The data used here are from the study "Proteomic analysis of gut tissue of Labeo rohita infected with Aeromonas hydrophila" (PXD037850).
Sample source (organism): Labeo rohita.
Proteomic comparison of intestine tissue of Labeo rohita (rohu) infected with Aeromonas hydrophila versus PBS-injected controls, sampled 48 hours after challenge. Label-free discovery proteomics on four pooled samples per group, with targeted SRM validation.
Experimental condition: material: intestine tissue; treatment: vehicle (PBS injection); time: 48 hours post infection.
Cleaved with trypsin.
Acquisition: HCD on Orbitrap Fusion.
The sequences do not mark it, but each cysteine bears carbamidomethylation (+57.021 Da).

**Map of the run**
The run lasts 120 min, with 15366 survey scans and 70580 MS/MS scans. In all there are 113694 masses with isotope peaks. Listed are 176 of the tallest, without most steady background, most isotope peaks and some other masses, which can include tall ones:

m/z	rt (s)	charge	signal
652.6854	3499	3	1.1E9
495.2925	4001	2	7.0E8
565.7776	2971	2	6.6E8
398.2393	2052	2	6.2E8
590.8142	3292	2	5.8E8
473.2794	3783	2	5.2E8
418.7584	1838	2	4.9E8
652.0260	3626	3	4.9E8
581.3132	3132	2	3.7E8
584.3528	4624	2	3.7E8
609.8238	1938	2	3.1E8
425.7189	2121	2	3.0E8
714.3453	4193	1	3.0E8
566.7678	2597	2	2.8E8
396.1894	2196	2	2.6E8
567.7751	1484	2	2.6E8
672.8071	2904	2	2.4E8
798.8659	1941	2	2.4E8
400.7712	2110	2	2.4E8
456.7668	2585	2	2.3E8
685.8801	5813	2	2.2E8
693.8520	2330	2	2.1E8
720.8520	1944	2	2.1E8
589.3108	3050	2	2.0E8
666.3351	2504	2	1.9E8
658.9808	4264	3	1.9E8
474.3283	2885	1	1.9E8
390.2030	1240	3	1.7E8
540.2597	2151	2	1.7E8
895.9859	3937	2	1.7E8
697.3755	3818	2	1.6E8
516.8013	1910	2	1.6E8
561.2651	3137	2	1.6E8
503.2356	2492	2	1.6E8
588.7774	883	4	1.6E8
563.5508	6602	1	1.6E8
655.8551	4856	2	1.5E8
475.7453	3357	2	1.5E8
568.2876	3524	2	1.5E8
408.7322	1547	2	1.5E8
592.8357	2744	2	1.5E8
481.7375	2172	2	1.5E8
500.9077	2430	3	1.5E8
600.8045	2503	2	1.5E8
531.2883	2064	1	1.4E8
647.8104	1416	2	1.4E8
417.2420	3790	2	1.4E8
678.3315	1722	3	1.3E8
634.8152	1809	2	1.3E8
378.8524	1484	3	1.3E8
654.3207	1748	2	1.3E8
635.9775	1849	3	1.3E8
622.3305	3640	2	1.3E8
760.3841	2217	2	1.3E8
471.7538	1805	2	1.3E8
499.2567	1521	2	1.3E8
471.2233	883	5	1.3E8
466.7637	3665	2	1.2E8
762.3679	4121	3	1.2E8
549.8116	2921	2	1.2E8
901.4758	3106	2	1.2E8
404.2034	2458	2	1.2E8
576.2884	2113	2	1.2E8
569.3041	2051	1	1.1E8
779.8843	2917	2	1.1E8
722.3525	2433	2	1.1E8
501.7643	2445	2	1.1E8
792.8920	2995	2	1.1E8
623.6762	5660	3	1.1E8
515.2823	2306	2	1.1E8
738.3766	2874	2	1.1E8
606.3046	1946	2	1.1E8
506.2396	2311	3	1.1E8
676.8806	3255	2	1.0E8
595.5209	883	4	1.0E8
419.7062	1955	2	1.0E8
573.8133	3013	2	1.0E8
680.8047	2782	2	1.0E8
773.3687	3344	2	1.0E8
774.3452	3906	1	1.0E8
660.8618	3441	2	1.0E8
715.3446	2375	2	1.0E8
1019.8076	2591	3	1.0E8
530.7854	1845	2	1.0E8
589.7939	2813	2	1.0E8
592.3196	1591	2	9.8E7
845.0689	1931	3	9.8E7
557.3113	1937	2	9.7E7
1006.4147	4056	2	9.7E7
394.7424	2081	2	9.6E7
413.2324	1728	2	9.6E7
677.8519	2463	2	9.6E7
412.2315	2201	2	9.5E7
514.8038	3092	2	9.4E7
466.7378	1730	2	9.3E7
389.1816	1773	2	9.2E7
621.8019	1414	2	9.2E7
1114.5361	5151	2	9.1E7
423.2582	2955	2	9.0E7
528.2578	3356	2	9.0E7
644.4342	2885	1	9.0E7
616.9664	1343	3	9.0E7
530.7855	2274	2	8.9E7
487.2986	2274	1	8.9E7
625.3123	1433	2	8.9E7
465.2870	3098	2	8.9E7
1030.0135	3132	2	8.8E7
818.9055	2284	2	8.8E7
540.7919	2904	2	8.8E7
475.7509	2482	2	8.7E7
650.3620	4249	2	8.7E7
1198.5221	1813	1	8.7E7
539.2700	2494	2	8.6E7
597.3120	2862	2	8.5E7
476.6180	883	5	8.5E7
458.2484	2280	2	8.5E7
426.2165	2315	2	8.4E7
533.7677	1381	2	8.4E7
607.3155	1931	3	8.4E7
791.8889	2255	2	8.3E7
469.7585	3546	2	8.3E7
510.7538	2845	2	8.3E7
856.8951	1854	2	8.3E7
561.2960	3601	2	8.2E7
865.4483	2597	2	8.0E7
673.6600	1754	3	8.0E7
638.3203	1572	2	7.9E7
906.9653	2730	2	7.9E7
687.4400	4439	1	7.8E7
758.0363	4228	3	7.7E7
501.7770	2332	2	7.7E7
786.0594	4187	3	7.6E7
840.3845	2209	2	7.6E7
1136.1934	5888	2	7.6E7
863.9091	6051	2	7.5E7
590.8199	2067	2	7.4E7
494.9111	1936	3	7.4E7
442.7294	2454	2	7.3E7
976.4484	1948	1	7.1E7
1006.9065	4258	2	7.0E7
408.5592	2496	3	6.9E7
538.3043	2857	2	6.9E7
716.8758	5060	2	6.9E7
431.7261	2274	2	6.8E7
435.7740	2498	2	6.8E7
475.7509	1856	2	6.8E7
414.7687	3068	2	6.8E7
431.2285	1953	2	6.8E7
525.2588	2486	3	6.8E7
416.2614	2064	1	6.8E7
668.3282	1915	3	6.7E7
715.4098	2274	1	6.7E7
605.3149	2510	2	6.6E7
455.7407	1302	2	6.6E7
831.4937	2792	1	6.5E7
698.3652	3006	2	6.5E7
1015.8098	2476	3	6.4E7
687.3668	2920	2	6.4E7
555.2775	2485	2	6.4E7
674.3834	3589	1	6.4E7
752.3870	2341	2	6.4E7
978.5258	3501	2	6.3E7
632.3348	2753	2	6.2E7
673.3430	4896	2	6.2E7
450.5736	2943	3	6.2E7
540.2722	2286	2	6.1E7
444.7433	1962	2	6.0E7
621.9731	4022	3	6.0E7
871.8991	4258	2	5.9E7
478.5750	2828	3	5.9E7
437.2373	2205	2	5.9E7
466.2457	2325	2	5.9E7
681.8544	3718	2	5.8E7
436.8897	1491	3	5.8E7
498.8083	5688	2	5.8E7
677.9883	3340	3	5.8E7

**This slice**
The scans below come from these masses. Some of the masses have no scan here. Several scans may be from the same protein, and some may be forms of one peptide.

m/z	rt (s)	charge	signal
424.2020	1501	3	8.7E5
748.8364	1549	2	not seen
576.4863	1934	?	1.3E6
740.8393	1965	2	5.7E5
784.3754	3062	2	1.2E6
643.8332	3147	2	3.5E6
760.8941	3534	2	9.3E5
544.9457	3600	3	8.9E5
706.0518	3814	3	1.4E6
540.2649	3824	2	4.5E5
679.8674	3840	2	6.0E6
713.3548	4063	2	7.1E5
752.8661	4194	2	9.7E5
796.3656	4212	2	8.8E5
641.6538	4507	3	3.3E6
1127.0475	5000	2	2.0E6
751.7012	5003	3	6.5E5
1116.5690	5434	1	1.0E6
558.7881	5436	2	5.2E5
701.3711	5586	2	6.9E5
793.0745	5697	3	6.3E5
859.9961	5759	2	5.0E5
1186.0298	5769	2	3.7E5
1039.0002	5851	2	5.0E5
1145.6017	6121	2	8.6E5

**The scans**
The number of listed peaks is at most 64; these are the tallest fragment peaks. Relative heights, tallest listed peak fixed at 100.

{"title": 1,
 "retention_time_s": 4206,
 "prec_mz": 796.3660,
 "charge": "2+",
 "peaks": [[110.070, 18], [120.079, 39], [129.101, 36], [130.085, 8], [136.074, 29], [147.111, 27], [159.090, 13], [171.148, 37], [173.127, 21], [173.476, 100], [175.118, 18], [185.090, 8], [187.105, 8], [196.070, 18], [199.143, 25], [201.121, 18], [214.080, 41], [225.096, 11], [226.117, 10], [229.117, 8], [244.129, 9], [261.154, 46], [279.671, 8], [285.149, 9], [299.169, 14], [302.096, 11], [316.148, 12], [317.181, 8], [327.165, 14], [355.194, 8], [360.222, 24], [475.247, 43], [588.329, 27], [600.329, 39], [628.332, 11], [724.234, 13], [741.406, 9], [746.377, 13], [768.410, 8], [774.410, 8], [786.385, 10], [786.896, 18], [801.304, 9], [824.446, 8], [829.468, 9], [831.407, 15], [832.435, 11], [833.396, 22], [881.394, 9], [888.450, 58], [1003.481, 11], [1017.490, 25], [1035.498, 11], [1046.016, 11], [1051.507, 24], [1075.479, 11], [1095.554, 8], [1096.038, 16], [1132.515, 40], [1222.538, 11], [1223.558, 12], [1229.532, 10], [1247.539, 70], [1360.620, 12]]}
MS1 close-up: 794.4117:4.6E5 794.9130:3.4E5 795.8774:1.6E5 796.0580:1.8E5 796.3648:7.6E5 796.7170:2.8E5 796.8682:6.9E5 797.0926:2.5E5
Candidate peptides:
1. GSSLDDEGGWLDVNK [very strong, 99%]
Source protein: Sulfide:quinone oxidoreductase, mitochondrial (ROHU_019882, A0A498N7K8)
Interpreted peaks:
129.101 → y1-H2O
130.085 → y1-NH3
147.111 → y1
159.090 → W immonium
214.080 → b3-H2O
244.129 → y2-NH3
261.154 → y2
302.096 → int DEG
316.148 → int SLD
327.165 → b4-H2O
360.222 → y3
475.247 → y4
588.329 → y5
774.410 → y6
888.450 → y8
1017.490 → y9
1132.515 → y10
1229.532 → y11-H2O
1247.539 → y11
1360.620 → y12

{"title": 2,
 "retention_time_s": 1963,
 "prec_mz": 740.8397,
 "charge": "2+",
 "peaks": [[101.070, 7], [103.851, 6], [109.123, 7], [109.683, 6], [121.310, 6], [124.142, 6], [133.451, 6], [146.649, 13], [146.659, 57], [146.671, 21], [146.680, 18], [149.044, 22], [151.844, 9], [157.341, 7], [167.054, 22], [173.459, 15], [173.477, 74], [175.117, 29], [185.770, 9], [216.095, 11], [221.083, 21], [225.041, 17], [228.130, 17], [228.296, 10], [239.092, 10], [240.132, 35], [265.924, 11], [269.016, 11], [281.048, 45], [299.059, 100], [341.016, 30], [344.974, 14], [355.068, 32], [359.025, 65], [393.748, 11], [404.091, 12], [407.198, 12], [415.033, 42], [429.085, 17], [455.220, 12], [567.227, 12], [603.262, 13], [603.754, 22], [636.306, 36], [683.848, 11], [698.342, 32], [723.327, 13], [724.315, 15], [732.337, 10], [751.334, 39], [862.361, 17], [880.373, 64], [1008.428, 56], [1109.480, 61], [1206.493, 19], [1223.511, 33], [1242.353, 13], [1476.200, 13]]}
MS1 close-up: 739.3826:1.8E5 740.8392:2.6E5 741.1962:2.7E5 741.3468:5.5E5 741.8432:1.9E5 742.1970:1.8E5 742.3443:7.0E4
Candidate peptides:
1. GSLNTQEDTQTMR [very strong, 99%]
Source protein: Chymotrypsin B (H4Q32_001479, A0ABQ8MI91)
Interpreted peaks:
101.070 → Q immonium
175.117 → y1
240.132 → b3-H2O
407.198 → y3
455.220 → b5-H2O
603.262 → y10-H2O 2+
603.754 → y10-NH3 2+
636.306 → y5
751.334 → y6
862.361 → y7-H2O
880.373 → y7
1008.428 → y8
1109.480 → y9
1206.493 → y10-NH3
1223.511 → y10

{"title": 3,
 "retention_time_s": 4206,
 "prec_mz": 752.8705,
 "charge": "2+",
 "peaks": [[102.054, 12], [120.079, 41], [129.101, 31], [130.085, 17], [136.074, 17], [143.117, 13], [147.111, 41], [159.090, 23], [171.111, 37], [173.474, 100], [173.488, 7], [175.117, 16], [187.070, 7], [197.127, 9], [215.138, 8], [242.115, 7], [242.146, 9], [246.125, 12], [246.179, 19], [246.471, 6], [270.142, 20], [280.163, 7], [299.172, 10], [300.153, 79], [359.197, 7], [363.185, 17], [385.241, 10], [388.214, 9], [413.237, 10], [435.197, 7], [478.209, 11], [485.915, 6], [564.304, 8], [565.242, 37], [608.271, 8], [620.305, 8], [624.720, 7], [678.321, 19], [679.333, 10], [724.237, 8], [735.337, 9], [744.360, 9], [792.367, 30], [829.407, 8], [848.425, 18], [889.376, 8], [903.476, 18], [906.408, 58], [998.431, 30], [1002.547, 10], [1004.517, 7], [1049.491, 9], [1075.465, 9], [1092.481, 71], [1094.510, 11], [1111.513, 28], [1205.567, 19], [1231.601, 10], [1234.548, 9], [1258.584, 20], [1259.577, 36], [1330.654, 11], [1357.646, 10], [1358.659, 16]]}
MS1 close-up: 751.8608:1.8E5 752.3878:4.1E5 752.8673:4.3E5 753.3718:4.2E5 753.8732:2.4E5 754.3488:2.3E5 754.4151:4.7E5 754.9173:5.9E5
Candidate peptides:
1. LGELWNNLSDSEK [very strong, 99%]
Source protein: High mobility group protein B3 (H4Q32_019059, A0ABQ8LK49)
Interpreted peaks:
102.054 → E immonium
129.101 → y1-H2O
130.085 → y1-NH3
143.117 → a2
147.111 → y1
159.090 → W immonium
171.111 → b2
187.070 → int GE
300.153 → b3
363.185 → y3
385.241 → a4
413.237 → b4
478.209 → y4
565.242 → y5
678.321 → y6
792.367 → y7
889.376 → y8-NH3
906.408 → y8
1075.465 → y9-NH3
1092.481 → y9
1205.567 → y10

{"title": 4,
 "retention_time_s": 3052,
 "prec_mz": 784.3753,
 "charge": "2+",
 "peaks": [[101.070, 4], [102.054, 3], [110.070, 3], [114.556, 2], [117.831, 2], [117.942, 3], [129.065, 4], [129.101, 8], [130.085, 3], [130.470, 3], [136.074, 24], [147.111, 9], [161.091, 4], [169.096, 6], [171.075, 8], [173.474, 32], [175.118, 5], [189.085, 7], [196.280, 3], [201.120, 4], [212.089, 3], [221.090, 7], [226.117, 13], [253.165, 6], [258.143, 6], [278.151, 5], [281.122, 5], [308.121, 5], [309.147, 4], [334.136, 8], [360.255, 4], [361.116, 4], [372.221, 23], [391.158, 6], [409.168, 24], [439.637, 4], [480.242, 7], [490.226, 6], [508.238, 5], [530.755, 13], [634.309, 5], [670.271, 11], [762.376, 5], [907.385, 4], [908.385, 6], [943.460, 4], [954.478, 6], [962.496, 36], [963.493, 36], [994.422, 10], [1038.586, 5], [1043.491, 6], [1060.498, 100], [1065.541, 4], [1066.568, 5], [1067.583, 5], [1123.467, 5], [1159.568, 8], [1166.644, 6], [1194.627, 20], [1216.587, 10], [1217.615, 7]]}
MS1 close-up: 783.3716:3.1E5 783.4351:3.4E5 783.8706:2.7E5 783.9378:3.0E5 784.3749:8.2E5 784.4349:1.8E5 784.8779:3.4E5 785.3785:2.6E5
Candidate peptides:
1. TSYGVPSNQQDIMK [very strong, 99%]
Source protein: Cathepsin B (ROHU_024770, A0A498MHB7)
Interpreted peaks:
101.070 → Q immonium
129.101 → y1-H2O
130.085 → y1-NH3
136.074 → Y immonium
147.111 → y1
161.091 → a2
171.075 → b2-H2O
189.085 → b2
221.090 → int YG
278.151 → y2
308.121 → int SYG
334.136 → b3-H2O
391.158 → b4-H2O
409.168 → b4
480.242 → a5
490.226 → b5-H2O
508.238 → b5
530.755 → y9 2+
670.271 → int PSNQQD
762.376 → y6
1060.498 → y9
1159.568 → y10
1216.587 → y11

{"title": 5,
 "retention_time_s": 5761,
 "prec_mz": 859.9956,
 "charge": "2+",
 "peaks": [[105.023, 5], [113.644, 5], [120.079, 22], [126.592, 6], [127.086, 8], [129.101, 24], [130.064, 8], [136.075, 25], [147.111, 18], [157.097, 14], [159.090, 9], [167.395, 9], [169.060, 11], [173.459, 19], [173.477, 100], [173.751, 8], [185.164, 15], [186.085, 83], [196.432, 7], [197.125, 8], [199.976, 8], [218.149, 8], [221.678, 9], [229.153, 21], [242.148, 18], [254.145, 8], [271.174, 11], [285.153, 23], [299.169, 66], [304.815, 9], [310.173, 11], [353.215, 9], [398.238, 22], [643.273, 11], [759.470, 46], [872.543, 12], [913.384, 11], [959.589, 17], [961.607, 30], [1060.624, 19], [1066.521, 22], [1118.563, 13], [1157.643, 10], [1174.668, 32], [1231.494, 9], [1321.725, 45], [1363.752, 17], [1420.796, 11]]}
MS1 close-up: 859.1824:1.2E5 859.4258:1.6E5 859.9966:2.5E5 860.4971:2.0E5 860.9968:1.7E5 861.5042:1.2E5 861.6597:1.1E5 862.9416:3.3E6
Candidate peptides:
1. ANIVFNTSLPVIFGVK [very strong, 99%]
Source protein: Sulfide:quinone oxidoreductase, mitochondrial (ROHU_019882, A0A498N7K8)
Interpreted peaks:
120.079 → F immonium
129.101 → y1-H2O
147.111 → y1
157.097 → int GV
169.060 → b2-NH3
186.085 → b2
197.125 → int PV
229.153 → y2-NH3
271.174 → a3
299.169 → b3
398.238 → b4
759.470 → y7
872.543 → y8
959.589 → y9
1060.624 → y10
1157.643 → y11-NH3
1174.668 → y11
1321.725 → y12
1420.796 → y13

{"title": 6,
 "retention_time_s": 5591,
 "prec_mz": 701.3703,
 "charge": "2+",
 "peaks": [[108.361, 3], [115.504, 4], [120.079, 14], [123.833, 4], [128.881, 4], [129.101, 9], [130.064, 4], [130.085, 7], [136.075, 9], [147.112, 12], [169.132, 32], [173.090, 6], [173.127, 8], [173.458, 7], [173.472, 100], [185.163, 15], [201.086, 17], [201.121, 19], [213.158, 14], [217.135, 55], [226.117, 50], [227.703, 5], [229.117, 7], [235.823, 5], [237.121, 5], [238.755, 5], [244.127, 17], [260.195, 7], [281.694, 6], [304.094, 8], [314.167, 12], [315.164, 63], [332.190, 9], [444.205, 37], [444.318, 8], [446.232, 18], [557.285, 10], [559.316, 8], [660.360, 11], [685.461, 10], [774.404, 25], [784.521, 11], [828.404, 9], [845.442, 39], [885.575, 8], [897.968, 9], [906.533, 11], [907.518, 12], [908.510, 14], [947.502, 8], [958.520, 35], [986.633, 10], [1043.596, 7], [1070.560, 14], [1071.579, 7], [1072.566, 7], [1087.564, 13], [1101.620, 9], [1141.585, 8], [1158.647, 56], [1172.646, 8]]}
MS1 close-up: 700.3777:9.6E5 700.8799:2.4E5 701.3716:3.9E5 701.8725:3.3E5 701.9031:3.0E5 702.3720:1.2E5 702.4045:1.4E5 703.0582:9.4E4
Candidate peptides:
1. (carb)-SIAELANTLNNAK [strong, 90%]
Source protein: Triosephosphate isomerase (ROHU_019468, A0A498N8T4)
Interpreted peaks:
129.101 → y1-H2O
130.085 → y1-NH3
147.112 → y1
173.090 → int AE-CO
201.086 → int AE
201.121 → y2-NH3
226.117 → b2-H2O
244.127 → b2
314.167 → int IAE
315.164 → b3
332.190 → y3
444.205 → b4
446.232 → y4
557.285 → b5
559.316 → y5
660.360 → y6
774.404 → y7
845.442 → y8
958.520 → y9
1087.564 → y10
1141.585 → y11-NH3

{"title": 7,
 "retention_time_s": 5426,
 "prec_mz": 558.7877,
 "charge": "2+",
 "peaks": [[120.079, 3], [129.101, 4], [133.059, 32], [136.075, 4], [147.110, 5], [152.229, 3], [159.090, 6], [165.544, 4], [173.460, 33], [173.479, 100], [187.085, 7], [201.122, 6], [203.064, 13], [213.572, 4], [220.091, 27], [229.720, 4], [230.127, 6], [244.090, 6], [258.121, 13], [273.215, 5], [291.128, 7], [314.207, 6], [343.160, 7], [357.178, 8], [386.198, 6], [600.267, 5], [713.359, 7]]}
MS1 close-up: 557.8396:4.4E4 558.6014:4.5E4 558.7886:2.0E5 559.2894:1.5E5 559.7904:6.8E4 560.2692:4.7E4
Candidate peptides:
1. AWVDQILASN [very strong, 99%]
Source protein: Chymotrypsin B (H4Q32_001479, A0ABQ8MI91)
Interpreted peaks:
133.059 → y1
159.090 → W immonium
203.064 → y2-NH3
220.091 → y2
230.127 → a2
258.121 → b2
291.128 → y3
343.160 → int VDQ
386.198 → y4-H2O
600.267 → b5
713.359 → b6

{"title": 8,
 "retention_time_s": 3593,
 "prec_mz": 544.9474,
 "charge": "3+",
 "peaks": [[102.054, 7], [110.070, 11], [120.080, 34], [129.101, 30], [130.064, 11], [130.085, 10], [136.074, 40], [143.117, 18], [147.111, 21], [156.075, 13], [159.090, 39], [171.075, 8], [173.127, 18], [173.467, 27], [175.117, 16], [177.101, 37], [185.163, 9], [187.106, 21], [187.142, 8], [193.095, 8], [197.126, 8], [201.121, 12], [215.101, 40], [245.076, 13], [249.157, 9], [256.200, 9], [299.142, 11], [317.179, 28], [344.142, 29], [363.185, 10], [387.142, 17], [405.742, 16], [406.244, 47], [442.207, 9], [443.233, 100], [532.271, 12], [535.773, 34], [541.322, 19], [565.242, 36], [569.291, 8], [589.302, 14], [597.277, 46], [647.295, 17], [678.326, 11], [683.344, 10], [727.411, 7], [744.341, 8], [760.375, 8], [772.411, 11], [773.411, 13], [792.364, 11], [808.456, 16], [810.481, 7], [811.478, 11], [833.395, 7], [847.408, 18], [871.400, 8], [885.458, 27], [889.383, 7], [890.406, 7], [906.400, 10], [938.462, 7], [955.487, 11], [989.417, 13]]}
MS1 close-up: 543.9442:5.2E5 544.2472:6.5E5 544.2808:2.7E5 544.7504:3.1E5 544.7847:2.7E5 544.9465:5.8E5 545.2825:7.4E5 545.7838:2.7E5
Against scan 3, the neutral mass is about 128.09 Da heavier. Recurring here: scan 3's y1, y3, y5, y6, y7 and y8. Shifted by that mass: that scan's b4 to 541.322 (b5 here).
Candidate peptides:
1. KLGELWNNLSDSEK [strong, 90%]
Source protein: High mobility group protein B3 (H4Q32_019059, A0ABQ8LK49)
Interpreted peaks:
102.054 → E immonium
129.101 → y1-H2O
130.085 → y1-NH3
147.111 → y1
159.090 → W immonium
363.185 → y3
541.322 → b5
565.242 → y5
569.291 → b10-H2O 2+
678.326 → y6
727.411 → b6
744.341 → y13-NH3 2+
792.364 → y7
889.383 → y8-NH3
906.400 → y8
938.462 → b8-NH3
955.487 → b8

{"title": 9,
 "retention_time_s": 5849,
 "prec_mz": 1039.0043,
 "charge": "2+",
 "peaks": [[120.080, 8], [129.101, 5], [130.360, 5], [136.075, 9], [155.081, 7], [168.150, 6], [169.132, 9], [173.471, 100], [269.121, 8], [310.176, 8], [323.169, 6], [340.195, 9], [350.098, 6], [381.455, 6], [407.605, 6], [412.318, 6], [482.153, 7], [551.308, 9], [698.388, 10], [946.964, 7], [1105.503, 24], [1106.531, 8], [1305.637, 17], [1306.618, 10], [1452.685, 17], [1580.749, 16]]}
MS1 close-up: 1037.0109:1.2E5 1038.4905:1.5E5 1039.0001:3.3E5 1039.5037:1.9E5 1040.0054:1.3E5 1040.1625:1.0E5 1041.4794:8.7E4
Candidate peptides:
1. NGPVEGAFTVYEDFLQYK [strong, 90%]
Source protein: Cathepsin B (ROHU_024770, A0A498MHB7)
Interpreted peaks:
120.080 → F immonium
129.101 → y1-H2O
136.075 → Y immonium
269.121 → b3
310.176 → y2
551.308 → y4
698.388 → y5
1105.503 → y8
1305.637 → y10
1452.685 → y11
1580.749 → y13

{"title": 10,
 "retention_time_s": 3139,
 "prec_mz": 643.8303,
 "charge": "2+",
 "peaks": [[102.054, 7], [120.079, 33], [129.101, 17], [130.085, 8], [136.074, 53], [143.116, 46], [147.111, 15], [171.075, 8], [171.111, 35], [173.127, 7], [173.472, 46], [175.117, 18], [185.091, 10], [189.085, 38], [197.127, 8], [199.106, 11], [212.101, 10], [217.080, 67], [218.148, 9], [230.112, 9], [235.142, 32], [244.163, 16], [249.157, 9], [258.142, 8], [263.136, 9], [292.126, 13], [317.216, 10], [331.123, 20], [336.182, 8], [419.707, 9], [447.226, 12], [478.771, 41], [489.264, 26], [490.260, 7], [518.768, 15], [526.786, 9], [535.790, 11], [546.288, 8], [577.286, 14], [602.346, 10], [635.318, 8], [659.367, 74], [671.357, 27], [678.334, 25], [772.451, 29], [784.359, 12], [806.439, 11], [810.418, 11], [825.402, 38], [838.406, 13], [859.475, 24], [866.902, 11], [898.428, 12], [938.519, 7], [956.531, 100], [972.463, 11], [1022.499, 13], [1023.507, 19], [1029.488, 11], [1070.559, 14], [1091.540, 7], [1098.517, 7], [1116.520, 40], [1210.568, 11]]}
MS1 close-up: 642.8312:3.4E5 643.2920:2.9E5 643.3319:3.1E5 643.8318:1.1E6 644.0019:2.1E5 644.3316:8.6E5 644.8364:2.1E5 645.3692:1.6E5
Candidate peptides:
1. SENPSLGIGDVAK [very strong, 99%]
Source protein: High mobility group protein B3 (H4Q32_019059, A0ABQ8LK49)
Interpreted peaks:
102.054 → E immonium
129.101 → y1-H2O
130.085 → y1-NH3
147.111 → y1
185.091 → int PS
189.085 → a2
212.101 → int NP
217.080 → b2
218.148 → y2
317.216 → y3
331.123 → b3
478.771 → y10 2+
489.264 → y5
526.786 → y11-H2O 2+
535.790 → y11 2+
602.346 → y6
635.318 → precursor-NH3 2+
659.367 → y7
772.451 → y8
859.475 → y9
938.519 → y10-H2O
956.531 → y10
Likely co-fragmented peptide: AVSGFFTSNAASK [z=2] - b2 171.111, b3 258.142, y5 490.260, y6 577.286, y7 678.334, y8 825.402, y10 1029.488, y11 1116.520

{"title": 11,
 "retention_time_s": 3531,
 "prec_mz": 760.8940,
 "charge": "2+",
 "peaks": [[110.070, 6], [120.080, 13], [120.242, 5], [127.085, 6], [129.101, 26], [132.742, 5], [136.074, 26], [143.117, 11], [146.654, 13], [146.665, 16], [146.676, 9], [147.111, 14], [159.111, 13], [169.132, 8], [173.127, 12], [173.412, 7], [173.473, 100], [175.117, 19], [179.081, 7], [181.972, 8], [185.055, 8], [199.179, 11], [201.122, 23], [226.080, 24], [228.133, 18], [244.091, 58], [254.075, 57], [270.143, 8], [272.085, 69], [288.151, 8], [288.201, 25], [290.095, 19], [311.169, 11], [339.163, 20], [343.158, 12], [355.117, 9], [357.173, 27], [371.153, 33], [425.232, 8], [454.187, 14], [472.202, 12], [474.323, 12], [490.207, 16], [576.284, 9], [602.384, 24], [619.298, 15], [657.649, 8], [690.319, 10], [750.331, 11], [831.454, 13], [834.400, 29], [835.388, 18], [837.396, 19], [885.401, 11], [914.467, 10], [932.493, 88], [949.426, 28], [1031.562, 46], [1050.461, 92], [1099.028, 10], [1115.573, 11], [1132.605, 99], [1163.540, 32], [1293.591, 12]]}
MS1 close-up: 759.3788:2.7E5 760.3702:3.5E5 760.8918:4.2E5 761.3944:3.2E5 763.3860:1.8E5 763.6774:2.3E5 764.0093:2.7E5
Candidate peptides:
1. DSSVTVTNDGATILK [very strong, 99%]
Source protein: T-complex protein 1 subunit beta (ROHU_014811, A0A498MN50)
Interpreted peaks:
129.101 → y1-H2O
147.111 → y1
185.055 → b2-H2O
244.091 → int DGA
270.143 → int SVT-H2O
272.085 → b3-H2O
288.151 → int SVT
290.095 → b3
371.153 → b4-H2O
472.202 → b5-H2O
474.323 → y4
490.207 → b5
602.384 → y6
690.319 → b7
831.454 → y8
932.493 → y9
1031.562 → y10
1115.573 → y11-NH3
1132.605 → y11

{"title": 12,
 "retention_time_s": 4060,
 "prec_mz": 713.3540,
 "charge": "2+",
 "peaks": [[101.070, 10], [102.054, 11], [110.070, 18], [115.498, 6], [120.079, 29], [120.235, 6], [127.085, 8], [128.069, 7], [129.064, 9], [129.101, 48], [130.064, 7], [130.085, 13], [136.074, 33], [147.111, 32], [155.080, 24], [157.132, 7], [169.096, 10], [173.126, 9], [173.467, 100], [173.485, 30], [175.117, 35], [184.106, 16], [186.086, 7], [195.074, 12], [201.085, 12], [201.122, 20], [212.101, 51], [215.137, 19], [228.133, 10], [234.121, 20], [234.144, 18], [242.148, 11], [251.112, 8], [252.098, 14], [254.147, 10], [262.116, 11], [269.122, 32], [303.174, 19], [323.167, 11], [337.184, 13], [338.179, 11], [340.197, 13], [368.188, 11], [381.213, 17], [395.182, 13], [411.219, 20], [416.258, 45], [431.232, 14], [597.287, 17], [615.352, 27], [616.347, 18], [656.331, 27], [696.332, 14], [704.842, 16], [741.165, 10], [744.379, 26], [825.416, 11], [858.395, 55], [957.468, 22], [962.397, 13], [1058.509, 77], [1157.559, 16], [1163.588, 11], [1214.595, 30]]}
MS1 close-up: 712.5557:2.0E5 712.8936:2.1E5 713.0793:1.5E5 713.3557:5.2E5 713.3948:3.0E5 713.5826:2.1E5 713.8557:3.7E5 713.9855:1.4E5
Candidate peptides:
1. NPGVTVNFSEFSK [very strong, 99%]
Source protein: High mobility group protein B3 (H4Q32_019059, A0ABQ8LK49)
Interpreted peaks:
102.054 → E immonium
120.079 → F immonium
129.101 → y1-H2O
130.085 → y1-NH3
147.111 → y1
184.106 → a2
195.074 → b2-NH3
212.101 → b2
234.144 → y2
251.112 → b3-H2O
252.098 → b3-NH3
254.147 → int PGV
269.122 → b3
340.197 → a4
368.188 → b4
381.213 → y3
597.287 → y5
656.331 → y12 2+
704.842 → precursor-NH3 2+
858.395 → y7
957.468 → y8
1058.509 → y9
1157.559 → y10
1214.595 → y11

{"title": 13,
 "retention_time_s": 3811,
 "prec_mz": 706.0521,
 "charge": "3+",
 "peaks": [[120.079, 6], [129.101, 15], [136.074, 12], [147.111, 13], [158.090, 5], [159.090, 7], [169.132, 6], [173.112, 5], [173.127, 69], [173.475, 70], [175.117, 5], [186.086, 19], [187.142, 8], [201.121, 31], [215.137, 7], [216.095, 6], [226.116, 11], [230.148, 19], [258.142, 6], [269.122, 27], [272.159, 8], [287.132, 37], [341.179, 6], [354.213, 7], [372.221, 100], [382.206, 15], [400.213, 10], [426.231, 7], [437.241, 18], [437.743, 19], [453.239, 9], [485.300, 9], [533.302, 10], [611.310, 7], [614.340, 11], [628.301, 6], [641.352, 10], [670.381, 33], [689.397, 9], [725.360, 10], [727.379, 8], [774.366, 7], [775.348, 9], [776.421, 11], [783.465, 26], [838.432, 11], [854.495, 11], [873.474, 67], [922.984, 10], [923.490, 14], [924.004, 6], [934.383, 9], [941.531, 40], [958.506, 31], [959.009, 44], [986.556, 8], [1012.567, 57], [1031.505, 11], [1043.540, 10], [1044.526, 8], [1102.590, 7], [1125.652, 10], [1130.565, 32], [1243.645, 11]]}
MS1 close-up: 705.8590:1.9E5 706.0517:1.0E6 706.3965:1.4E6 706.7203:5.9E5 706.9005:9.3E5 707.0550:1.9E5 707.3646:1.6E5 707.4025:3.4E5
Candidate peptides:
1. SIASSGRPTSSVIPSGVTWVK [strong, 90%]
Source protein: Sulfide:quinone oxidoreductase, mitochondrial (ROHU_019882, A0A498N7K8)
Interpreted peaks:
129.101 → y1-H2O
147.111 → y1
159.090 → W immonium
173.127 → a2
201.121 → b2
258.142 → int GVT
272.159 → b3
341.179 → b4-H2O
437.241 → y8 2+
437.743 → y8 2+ isotope
533.302 → y4
628.301 → int PSGVTW
689.397 → y6
776.421 → y7
873.474 → y8
922.984 → y18 2+
923.490 → y18 2+ isotope
958.506 → y19 2+
959.009 → y19 2+ isotope
986.556 → y9
1031.505 → b11
1130.565 → b12
1243.645 → b13
Likely co-fragmented peptide: ANTIASALGQIPQK [z=2] - b2 186.086, b3 287.132, y3 372.221, b4 400.213, y4 485.300, y6 670.381, y7 783.465, y9 941.531, y10 1012.567, y11 1125.652

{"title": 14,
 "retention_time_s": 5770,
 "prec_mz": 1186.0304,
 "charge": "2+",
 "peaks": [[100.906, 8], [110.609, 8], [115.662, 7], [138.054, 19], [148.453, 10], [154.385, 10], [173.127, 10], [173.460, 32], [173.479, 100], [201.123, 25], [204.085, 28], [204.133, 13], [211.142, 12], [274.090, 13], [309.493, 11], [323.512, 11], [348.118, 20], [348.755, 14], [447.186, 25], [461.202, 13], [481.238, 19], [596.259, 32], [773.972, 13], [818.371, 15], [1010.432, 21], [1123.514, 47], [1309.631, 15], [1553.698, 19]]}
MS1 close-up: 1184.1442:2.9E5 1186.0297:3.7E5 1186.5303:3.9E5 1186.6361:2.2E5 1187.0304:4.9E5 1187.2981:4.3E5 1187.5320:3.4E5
Candidate peptides:
1. VTMDIEEDESVIEDAVDNYGK [strong, 90%]
Source protein: N-acetylneuraminate-9-phosphate synthase (ROHU_026139, A0A498MGP0)
Interpreted peaks:
173.127 → a2
201.123 → b2
204.133 → y2
348.118 → int TMD
447.186 → b4
461.202 → int TMDI
481.238 → y4
596.259 → y5
818.371 → b7
1010.432 → y9
1123.514 → y10
1309.631 → y12
1553.698 → y14

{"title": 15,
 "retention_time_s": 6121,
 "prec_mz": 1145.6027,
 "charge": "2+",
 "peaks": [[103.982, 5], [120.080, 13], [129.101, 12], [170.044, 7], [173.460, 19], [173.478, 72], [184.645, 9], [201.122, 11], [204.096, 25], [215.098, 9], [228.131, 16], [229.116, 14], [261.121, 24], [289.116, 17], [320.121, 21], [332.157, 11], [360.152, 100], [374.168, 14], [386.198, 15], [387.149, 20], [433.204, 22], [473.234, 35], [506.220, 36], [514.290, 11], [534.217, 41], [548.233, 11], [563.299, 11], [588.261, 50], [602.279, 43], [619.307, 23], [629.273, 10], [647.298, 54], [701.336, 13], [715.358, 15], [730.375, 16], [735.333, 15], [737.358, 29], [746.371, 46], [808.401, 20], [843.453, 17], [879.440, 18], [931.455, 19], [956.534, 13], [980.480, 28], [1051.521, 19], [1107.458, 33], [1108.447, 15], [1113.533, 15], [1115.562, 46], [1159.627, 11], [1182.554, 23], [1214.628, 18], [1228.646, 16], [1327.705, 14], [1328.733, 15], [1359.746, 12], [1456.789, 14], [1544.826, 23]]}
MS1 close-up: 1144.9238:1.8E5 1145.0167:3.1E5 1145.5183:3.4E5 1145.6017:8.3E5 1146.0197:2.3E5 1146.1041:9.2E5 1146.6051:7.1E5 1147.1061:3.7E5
Candidate peptides:
1. DVDGFLVGGASLKPEFIDIINA [strong, 90%]
Source protein: Triosephosphate isomerase (ROHU_019468, A0A498N8T4)
Interpreted peaks:
120.080 → F immonium
204.096 → y2
215.098 → b2
320.121 → int DGF
374.168 → int PEF
387.149 → b4
433.204 → int DGFL
506.220 → a5
534.217 → b5
602.279 → int PEFID
619.307 → a6
647.298 → b6
715.358 → int PEFIDI
746.371 → b7
808.401 → b16-NH3 2+
931.455 → b10
1113.533 → b12-H2O
1159.627 → y10
1359.746 → y12
1544.826 → y15

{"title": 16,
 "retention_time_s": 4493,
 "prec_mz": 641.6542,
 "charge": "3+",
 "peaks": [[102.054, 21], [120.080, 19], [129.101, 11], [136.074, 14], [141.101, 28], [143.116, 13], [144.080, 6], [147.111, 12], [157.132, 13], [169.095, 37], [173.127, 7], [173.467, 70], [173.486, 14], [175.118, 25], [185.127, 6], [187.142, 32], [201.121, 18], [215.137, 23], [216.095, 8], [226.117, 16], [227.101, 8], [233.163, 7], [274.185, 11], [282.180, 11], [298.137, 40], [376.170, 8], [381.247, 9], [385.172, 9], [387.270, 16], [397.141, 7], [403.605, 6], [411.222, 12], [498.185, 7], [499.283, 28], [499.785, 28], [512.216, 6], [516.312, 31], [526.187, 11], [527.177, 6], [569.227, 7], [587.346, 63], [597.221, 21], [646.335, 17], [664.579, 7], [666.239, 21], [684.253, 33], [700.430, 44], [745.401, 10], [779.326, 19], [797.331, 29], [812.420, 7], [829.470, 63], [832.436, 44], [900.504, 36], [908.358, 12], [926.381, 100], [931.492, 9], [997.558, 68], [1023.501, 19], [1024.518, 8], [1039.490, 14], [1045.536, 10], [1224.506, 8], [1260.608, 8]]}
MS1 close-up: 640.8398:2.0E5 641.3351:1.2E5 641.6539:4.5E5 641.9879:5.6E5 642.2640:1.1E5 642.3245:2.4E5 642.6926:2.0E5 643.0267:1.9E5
Candidate peptides:
1. GSDHEASLEPAELAELVR [very strong, 99%]
Source protein: N-acetylneuraminate-9-phosphate synthase (ROHU_026139, A0A498MGP0)
Interpreted peaks:
102.054 → E immonium
141.101 → int PA-CO
157.132 → int LA-CO
169.095 → int PA
173.127 → int SL-CO
175.118 → y1
185.127 → int LA
201.121 → int SL
227.101 → int EP
274.185 → y2
298.137 → int EPA
387.270 → y3
397.141 → b4
411.222 → int LEPA
499.283 → y9 2+
499.785 → y9 2+ isotope
512.216 → b10 2+
516.312 → y4
526.187 → b5
569.227 → a6
587.346 → y5
597.221 → b6
666.239 → b7-H2O
684.253 → b7
700.430 → y6
779.326 → b8-H2O
797.331 → b8
829.470 → y7
832.436 → y15 2+
900.504 → y8
908.358 → b9-H2O
926.381 → b9
997.558 → y9

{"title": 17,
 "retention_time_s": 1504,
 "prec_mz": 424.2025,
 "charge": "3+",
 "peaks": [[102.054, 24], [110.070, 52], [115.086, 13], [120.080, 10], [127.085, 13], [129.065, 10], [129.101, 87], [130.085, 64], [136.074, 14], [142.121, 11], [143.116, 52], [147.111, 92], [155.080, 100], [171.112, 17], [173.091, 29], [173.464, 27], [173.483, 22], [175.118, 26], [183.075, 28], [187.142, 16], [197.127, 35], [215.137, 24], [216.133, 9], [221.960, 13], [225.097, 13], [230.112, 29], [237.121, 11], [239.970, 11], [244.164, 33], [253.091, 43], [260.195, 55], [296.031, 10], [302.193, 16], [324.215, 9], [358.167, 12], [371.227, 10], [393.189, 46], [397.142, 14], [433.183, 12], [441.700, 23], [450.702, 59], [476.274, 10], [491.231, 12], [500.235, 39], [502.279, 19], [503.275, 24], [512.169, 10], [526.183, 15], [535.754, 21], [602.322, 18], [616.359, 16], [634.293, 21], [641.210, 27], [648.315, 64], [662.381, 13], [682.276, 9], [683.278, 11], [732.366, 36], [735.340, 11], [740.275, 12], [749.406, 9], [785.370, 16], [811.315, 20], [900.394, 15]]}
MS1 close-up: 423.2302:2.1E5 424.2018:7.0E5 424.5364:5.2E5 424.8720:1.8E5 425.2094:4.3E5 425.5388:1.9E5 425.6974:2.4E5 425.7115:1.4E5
Candidate peptides:
1. EAAVDHGSDELK [very strong, 99%]
Source protein: T-complex protein 1 subunit beta (ROHU_014811, A0A498MN50)
Interpreted peaks:
102.054 → a1
110.070 → H immonium
129.101 → y1-H2O
130.085 → y1-NH3
147.111 → y1
173.091 → a2
183.075 → b2-H2O
260.195 → y2
371.227 → y3-H2O
393.189 → y7 2+
397.142 → int DHGS
441.700 → y8-H2O 2+
450.702 → y8 2+
491.231 → y9-H2O 2+
500.235 → y9 2+
535.754 → y10 2+
648.315 → y6
785.370 → y7
900.394 → y8

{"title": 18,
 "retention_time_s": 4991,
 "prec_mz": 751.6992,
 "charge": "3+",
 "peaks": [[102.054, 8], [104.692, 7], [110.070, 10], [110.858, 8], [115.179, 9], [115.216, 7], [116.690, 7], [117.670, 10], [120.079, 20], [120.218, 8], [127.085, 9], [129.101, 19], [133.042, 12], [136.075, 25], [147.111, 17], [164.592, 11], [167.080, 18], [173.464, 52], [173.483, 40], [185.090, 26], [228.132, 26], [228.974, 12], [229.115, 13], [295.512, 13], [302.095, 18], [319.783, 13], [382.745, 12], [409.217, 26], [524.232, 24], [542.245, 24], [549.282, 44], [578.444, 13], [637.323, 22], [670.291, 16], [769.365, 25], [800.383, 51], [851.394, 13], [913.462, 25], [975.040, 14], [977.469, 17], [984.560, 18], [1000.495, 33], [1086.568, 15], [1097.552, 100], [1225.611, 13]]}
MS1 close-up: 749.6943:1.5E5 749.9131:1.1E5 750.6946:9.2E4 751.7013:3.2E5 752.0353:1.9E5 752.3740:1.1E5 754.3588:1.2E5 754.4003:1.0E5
Candidate peptides:
1. LNPDTEVVCGAPSIYLDYAR [very strong, 99%]
Source protein: Triosephosphate isomerase (ROHU_019468, A0A498N8T4)
Interpreted peaks:
102.054 → E immonium
133.042 → C(cam) immonium
136.075 → Y immonium
167.080 → int PS-H2O
185.090 → int PS
228.132 → b2
229.115 → int EV
409.217 → y3
524.232 → b5-NH3
549.282 → y9 2+
637.323 → y5
670.291 → b6
769.365 → b7
800.383 → y6
851.394 → b8-NH3
913.462 → y7
1000.495 → y8
1097.552 → y9
1225.611 → y11

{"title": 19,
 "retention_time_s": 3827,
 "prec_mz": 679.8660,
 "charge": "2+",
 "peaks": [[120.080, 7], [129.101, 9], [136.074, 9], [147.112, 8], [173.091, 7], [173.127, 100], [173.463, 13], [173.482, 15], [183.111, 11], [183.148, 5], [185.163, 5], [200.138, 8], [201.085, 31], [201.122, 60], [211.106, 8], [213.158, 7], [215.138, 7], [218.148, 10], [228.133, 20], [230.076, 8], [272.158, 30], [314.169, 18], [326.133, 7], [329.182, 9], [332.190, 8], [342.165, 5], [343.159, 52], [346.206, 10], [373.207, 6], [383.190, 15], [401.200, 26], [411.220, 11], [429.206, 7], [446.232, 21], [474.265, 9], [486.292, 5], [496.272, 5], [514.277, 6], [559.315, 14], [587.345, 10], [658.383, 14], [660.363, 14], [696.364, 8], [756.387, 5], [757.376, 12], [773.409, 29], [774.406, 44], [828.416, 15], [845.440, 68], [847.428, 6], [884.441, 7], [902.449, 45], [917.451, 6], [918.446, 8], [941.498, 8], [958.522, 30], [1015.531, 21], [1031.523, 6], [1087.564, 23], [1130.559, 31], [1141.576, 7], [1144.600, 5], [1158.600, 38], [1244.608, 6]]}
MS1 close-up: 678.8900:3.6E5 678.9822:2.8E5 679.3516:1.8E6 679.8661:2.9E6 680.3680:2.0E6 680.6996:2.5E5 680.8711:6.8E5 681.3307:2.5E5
Against scan 6, the neutral mass is about 43.01 Da lighter. The peaks in common include that scan's y3, y4, y5, y6, y7, y8, y9 and y10. Shifted by that mass: that scan's b2 to 201.122, b3 to 272.158, b4 to 401.200, b5 to 514.277.
Candidate peptides:
1. SIAELANTLNNAK [very strong, 99%]
Source protein: Triosephosphate isomerase (ROHU_019468, A0A498N8T4)
Interpreted peaks:
129.101 → y1-H2O
147.112 → y1
173.091 → int AE-CO
173.127 → a2
183.111 → b2-H2O
200.138 → y2-H2O
201.085 → int AE
201.122 → b2
215.138 → int TL
218.148 → y2
272.158 → b3
314.169 → int IAE
329.182 → int NTL
332.190 → y3
373.207 → a4
383.190 → b4-H2O
401.200 → b4
429.206 → y4-NH3
446.232 → y4
496.272 → b5-H2O
514.277 → b5
559.315 → y5
660.363 → y6
756.387 → y7-H2O
757.376 → y7-NH3
774.406 → y7
828.416 → y8-NH3
845.440 → y8
941.498 → y9-NH3
958.522 → y9
1087.564 → y10
1141.576 → b11
1158.600 → y11
Likely co-fragmented peptide: LNDLEDALQQAK [z=2] - b2 228.133, b3 343.159, y3 346.206, y4 474.265, y5 587.345, y6 658.383, y7 773.409, y8 902.449, y9 1015.531, y10 1130.559, y11 1244.608

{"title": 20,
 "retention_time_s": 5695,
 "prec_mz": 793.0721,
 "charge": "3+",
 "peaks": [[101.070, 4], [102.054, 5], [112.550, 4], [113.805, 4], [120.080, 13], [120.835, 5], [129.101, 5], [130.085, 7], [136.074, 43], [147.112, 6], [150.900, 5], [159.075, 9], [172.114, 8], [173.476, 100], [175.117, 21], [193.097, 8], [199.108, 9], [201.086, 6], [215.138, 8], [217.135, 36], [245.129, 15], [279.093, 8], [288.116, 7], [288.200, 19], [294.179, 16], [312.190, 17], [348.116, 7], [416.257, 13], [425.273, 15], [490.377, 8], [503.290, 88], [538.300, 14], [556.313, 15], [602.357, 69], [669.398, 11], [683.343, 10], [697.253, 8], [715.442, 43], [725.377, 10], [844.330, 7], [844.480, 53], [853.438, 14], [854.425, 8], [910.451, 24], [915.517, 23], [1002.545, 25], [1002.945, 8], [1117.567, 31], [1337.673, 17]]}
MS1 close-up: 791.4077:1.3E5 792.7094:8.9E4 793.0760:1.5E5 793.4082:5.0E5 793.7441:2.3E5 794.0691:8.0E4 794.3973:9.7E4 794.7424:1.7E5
Candidate peptides:
1. MLPTIIADNAGYDSAELVSQLR [very strong, 99%]
Source protein: T-complex protein 1 subunit beta (ROHU_014811, A0A498MN50)
Interpreted peaks:
101.070 → Q immonium
102.054 → E immonium
136.074 → Y immonium
159.075 → int SA
175.117 → y1
199.108 → int PT
201.086 → int AE
215.138 → int TI
217.135 → a2
245.129 → b2
279.093 → int YD
288.116 → int SAE
288.200 → y2
294.179 → int LPT-H2O
312.190 → int LPT
416.257 → y3
425.273 → int LPTI
503.290 → y4
538.300 → b5-H2O
556.313 → b5
602.357 → y5
669.398 → b6
715.442 → y6
844.480 → y7
915.517 → y8
1002.545 → y9
1117.567 → y10
1337.673 → y12

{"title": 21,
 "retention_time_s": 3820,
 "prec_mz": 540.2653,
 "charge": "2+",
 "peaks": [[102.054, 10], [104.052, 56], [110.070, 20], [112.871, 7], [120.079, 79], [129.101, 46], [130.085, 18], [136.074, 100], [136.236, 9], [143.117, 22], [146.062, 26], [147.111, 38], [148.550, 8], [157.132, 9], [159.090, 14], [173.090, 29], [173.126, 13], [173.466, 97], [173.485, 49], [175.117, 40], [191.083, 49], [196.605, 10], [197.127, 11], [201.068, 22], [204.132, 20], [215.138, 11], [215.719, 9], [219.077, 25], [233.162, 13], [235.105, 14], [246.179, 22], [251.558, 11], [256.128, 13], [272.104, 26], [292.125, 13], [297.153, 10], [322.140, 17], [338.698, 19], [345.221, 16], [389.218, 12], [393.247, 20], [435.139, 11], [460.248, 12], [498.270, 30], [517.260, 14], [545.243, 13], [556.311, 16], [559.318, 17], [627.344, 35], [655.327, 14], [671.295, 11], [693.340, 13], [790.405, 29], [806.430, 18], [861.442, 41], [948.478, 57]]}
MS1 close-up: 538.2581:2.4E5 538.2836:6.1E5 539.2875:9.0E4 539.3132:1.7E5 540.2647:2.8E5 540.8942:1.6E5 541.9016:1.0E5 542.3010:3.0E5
Candidate peptides:
1. MSAYAYFVK [very strong, 99%]
Source protein: High mobility group protein B3 (H4Q32_019059, A0ABQ8LK49)
Interpreted peaks:
104.052 → M immonium
120.079 → F immonium
129.101 → y1-H2O
130.085 → y1-NH3
136.074 → Y immonium
147.111 → y1
191.083 → a2
201.068 → b2-H2O
219.077 → b2
235.105 → int AY
246.179 → y2
272.104 → b3-H2O
322.140 → int SAY
393.247 → y3
556.311 → y4
627.344 → y5
790.405 → y6
861.442 → y7
948.478 → y8

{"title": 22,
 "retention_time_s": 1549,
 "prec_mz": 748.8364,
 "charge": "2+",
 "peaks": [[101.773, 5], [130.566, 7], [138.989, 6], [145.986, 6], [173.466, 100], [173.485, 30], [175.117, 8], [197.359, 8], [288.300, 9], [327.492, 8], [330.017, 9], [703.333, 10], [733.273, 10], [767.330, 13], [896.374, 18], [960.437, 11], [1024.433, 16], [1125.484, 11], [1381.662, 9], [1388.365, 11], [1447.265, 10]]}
Against scan 2, the neutral mass is about 15.99 Da heavier. Shared peaks include scan 2's y1. Moved by the same mass: scan 2's y6 to 767.330, y7 to 896.374, y8 to 1024.433, y9 to 1125.484.
Candidate peptides:
1. GSLNTQEDTQTM(ox)R [strong, 90%]
Source protein: Chymotrypsin B (H4Q32_001479, A0ABQ8MI91)
Interpreted peaks:
175.117 → y1
703.333 → y6-CH4SO
767.330 → y6
896.374 → y7
960.437 → y8-CH4SO
1024.433 → y8
1125.484 → y9

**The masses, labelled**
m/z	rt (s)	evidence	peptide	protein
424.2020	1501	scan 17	EAAVDHGSDELK	T-complex protein 1 subunit beta (A0A498MN50)
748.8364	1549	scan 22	GSLNTQEDTQTM(ox)R	Chymotrypsin B (A0ABQ8MI91)
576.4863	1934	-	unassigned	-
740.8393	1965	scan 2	GSLNTQEDTQTMR	Chymotrypsin B (A0ABQ8MI91)
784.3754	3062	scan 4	TSYGVPSNQQDIMK	Cathepsin B (A0A498MHB7)
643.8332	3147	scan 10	SENPSLGIGDVAK	High mobility group protein B3 (A0ABQ8LK49)
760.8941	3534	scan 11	DSSVTVTNDGATILK	T-complex protein 1 subunit beta (A0A498MN50)
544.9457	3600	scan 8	KLGELWNNLSDSEK	High mobility group protein B3 (A0ABQ8LK49)
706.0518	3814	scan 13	SIASSGRPTSSVIPSGVTWVK	Sulfide:quinone oxidoreductase, mitochondrial (A0A498N7K8)
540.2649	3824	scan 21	MSAYAYFVK	High mobility group protein B3 (A0ABQ8LK49)
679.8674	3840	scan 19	SIAELANTLNNAK	Triosephosphate isomerase (A0A498N8T4)
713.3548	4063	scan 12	NPGVTVNFSEFSK	High mobility group protein B3 (A0ABQ8LK49)
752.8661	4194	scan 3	LGELWNNLSDSEK	High mobility group protein B3 (A0ABQ8LK49)
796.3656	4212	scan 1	GSSLDDEGGWLDVNK	Sulfide:quinone oxidoreductase, mitochondrial (A0A498N7K8)
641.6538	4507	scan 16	GSDHEASLEPAELAELVR	N-acetylneuraminate-9-phosphate synthase (A0A498MGP0)
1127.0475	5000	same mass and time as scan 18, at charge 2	LNPDTEVVCGAPSIYLDYAR	Triosephosphate isomerase (A0A498N8T4)
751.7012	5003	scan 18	LNPDTEVVCGAPSIYLDYAR	Triosephosphate isomerase (A0A498N8T4)
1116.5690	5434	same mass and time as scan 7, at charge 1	AWVDQILASN	Chymotrypsin B (A0ABQ8MI91)
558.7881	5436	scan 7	AWVDQILASN	Chymotrypsin B (A0ABQ8MI91)
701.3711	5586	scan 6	(carb)-SIAELANTLNNAK	Triosephosphate isomerase (A0A498N8T4)
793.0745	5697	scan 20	MLPTIIADNAGYDSAELVSQLR	T-complex protein 1 subunit beta (A0A498MN50)
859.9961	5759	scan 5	ANIVFNTSLPVIFGVK	Sulfide:quinone oxidoreductase, mitochondrial (A0A498N7K8)
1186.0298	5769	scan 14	VTMDIEEDESVIEDAVDNYGK	N-acetylneuraminate-9-phosphate synthase (A0A498MGP0)
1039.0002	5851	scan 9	NGPVEGAFTVYEDFLQYK	Cathepsin B (A0A498MHB7)
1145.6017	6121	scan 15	DVDGFLVGGASLKPEFIDIINA	Triosephosphate isomerase (A0A498N8T4)

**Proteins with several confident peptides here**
- Scans 1, 5 and 13: 3 peptides of Sulfide:quinone oxidoreductase, mitochondrial (ROHU_019882, A0A498N7K8). These scans cover residues 133-153, 263-278 and 344-358 of its 488 residues.
- Scans 2, 7 and 22: 2 peptides of Chymotrypsin B (H4Q32_001479, A0ABQ8MI91). These scans cover residues 92-104 and 256-265 of its 265 residues.
- Scans 3, 8, 10, 12 and 21: 5 peptides of High mobility group protein B3 (H4Q32_019059, A0ABQ8LK49). These scans cover residues 13-21, 31-43 and 114-140 of its 202 residues.
- Scans 4 and 9: 2 peptides of Cathepsin B (ROHU_024770, A0A498MHB7). These scans cover residues 231-244 and 249-266 of its 334 residues.
- Scans 6, 15, 18 and 19: 3 peptides of Triosephosphate isomerase (ROHU_019468, A0A498N8T4). These scans cover residues 20-52 and 225-246 of its 248 residues.
- Scans 11, 17 and 20: 3 peptides of T-complex protein 1 subunit beta (ROHU_014811, A0A498MN50). These scans cover residues 55-69, 140-151 and 442-463 of its 532 residues.
- Scans 14 and 16: 2 peptides of N-acetylneuraminate-9-phosphate synthase (ROHU_026139, A0A498MGP0). These scans cover residues 236-253 and 324-344 of its 348 residues.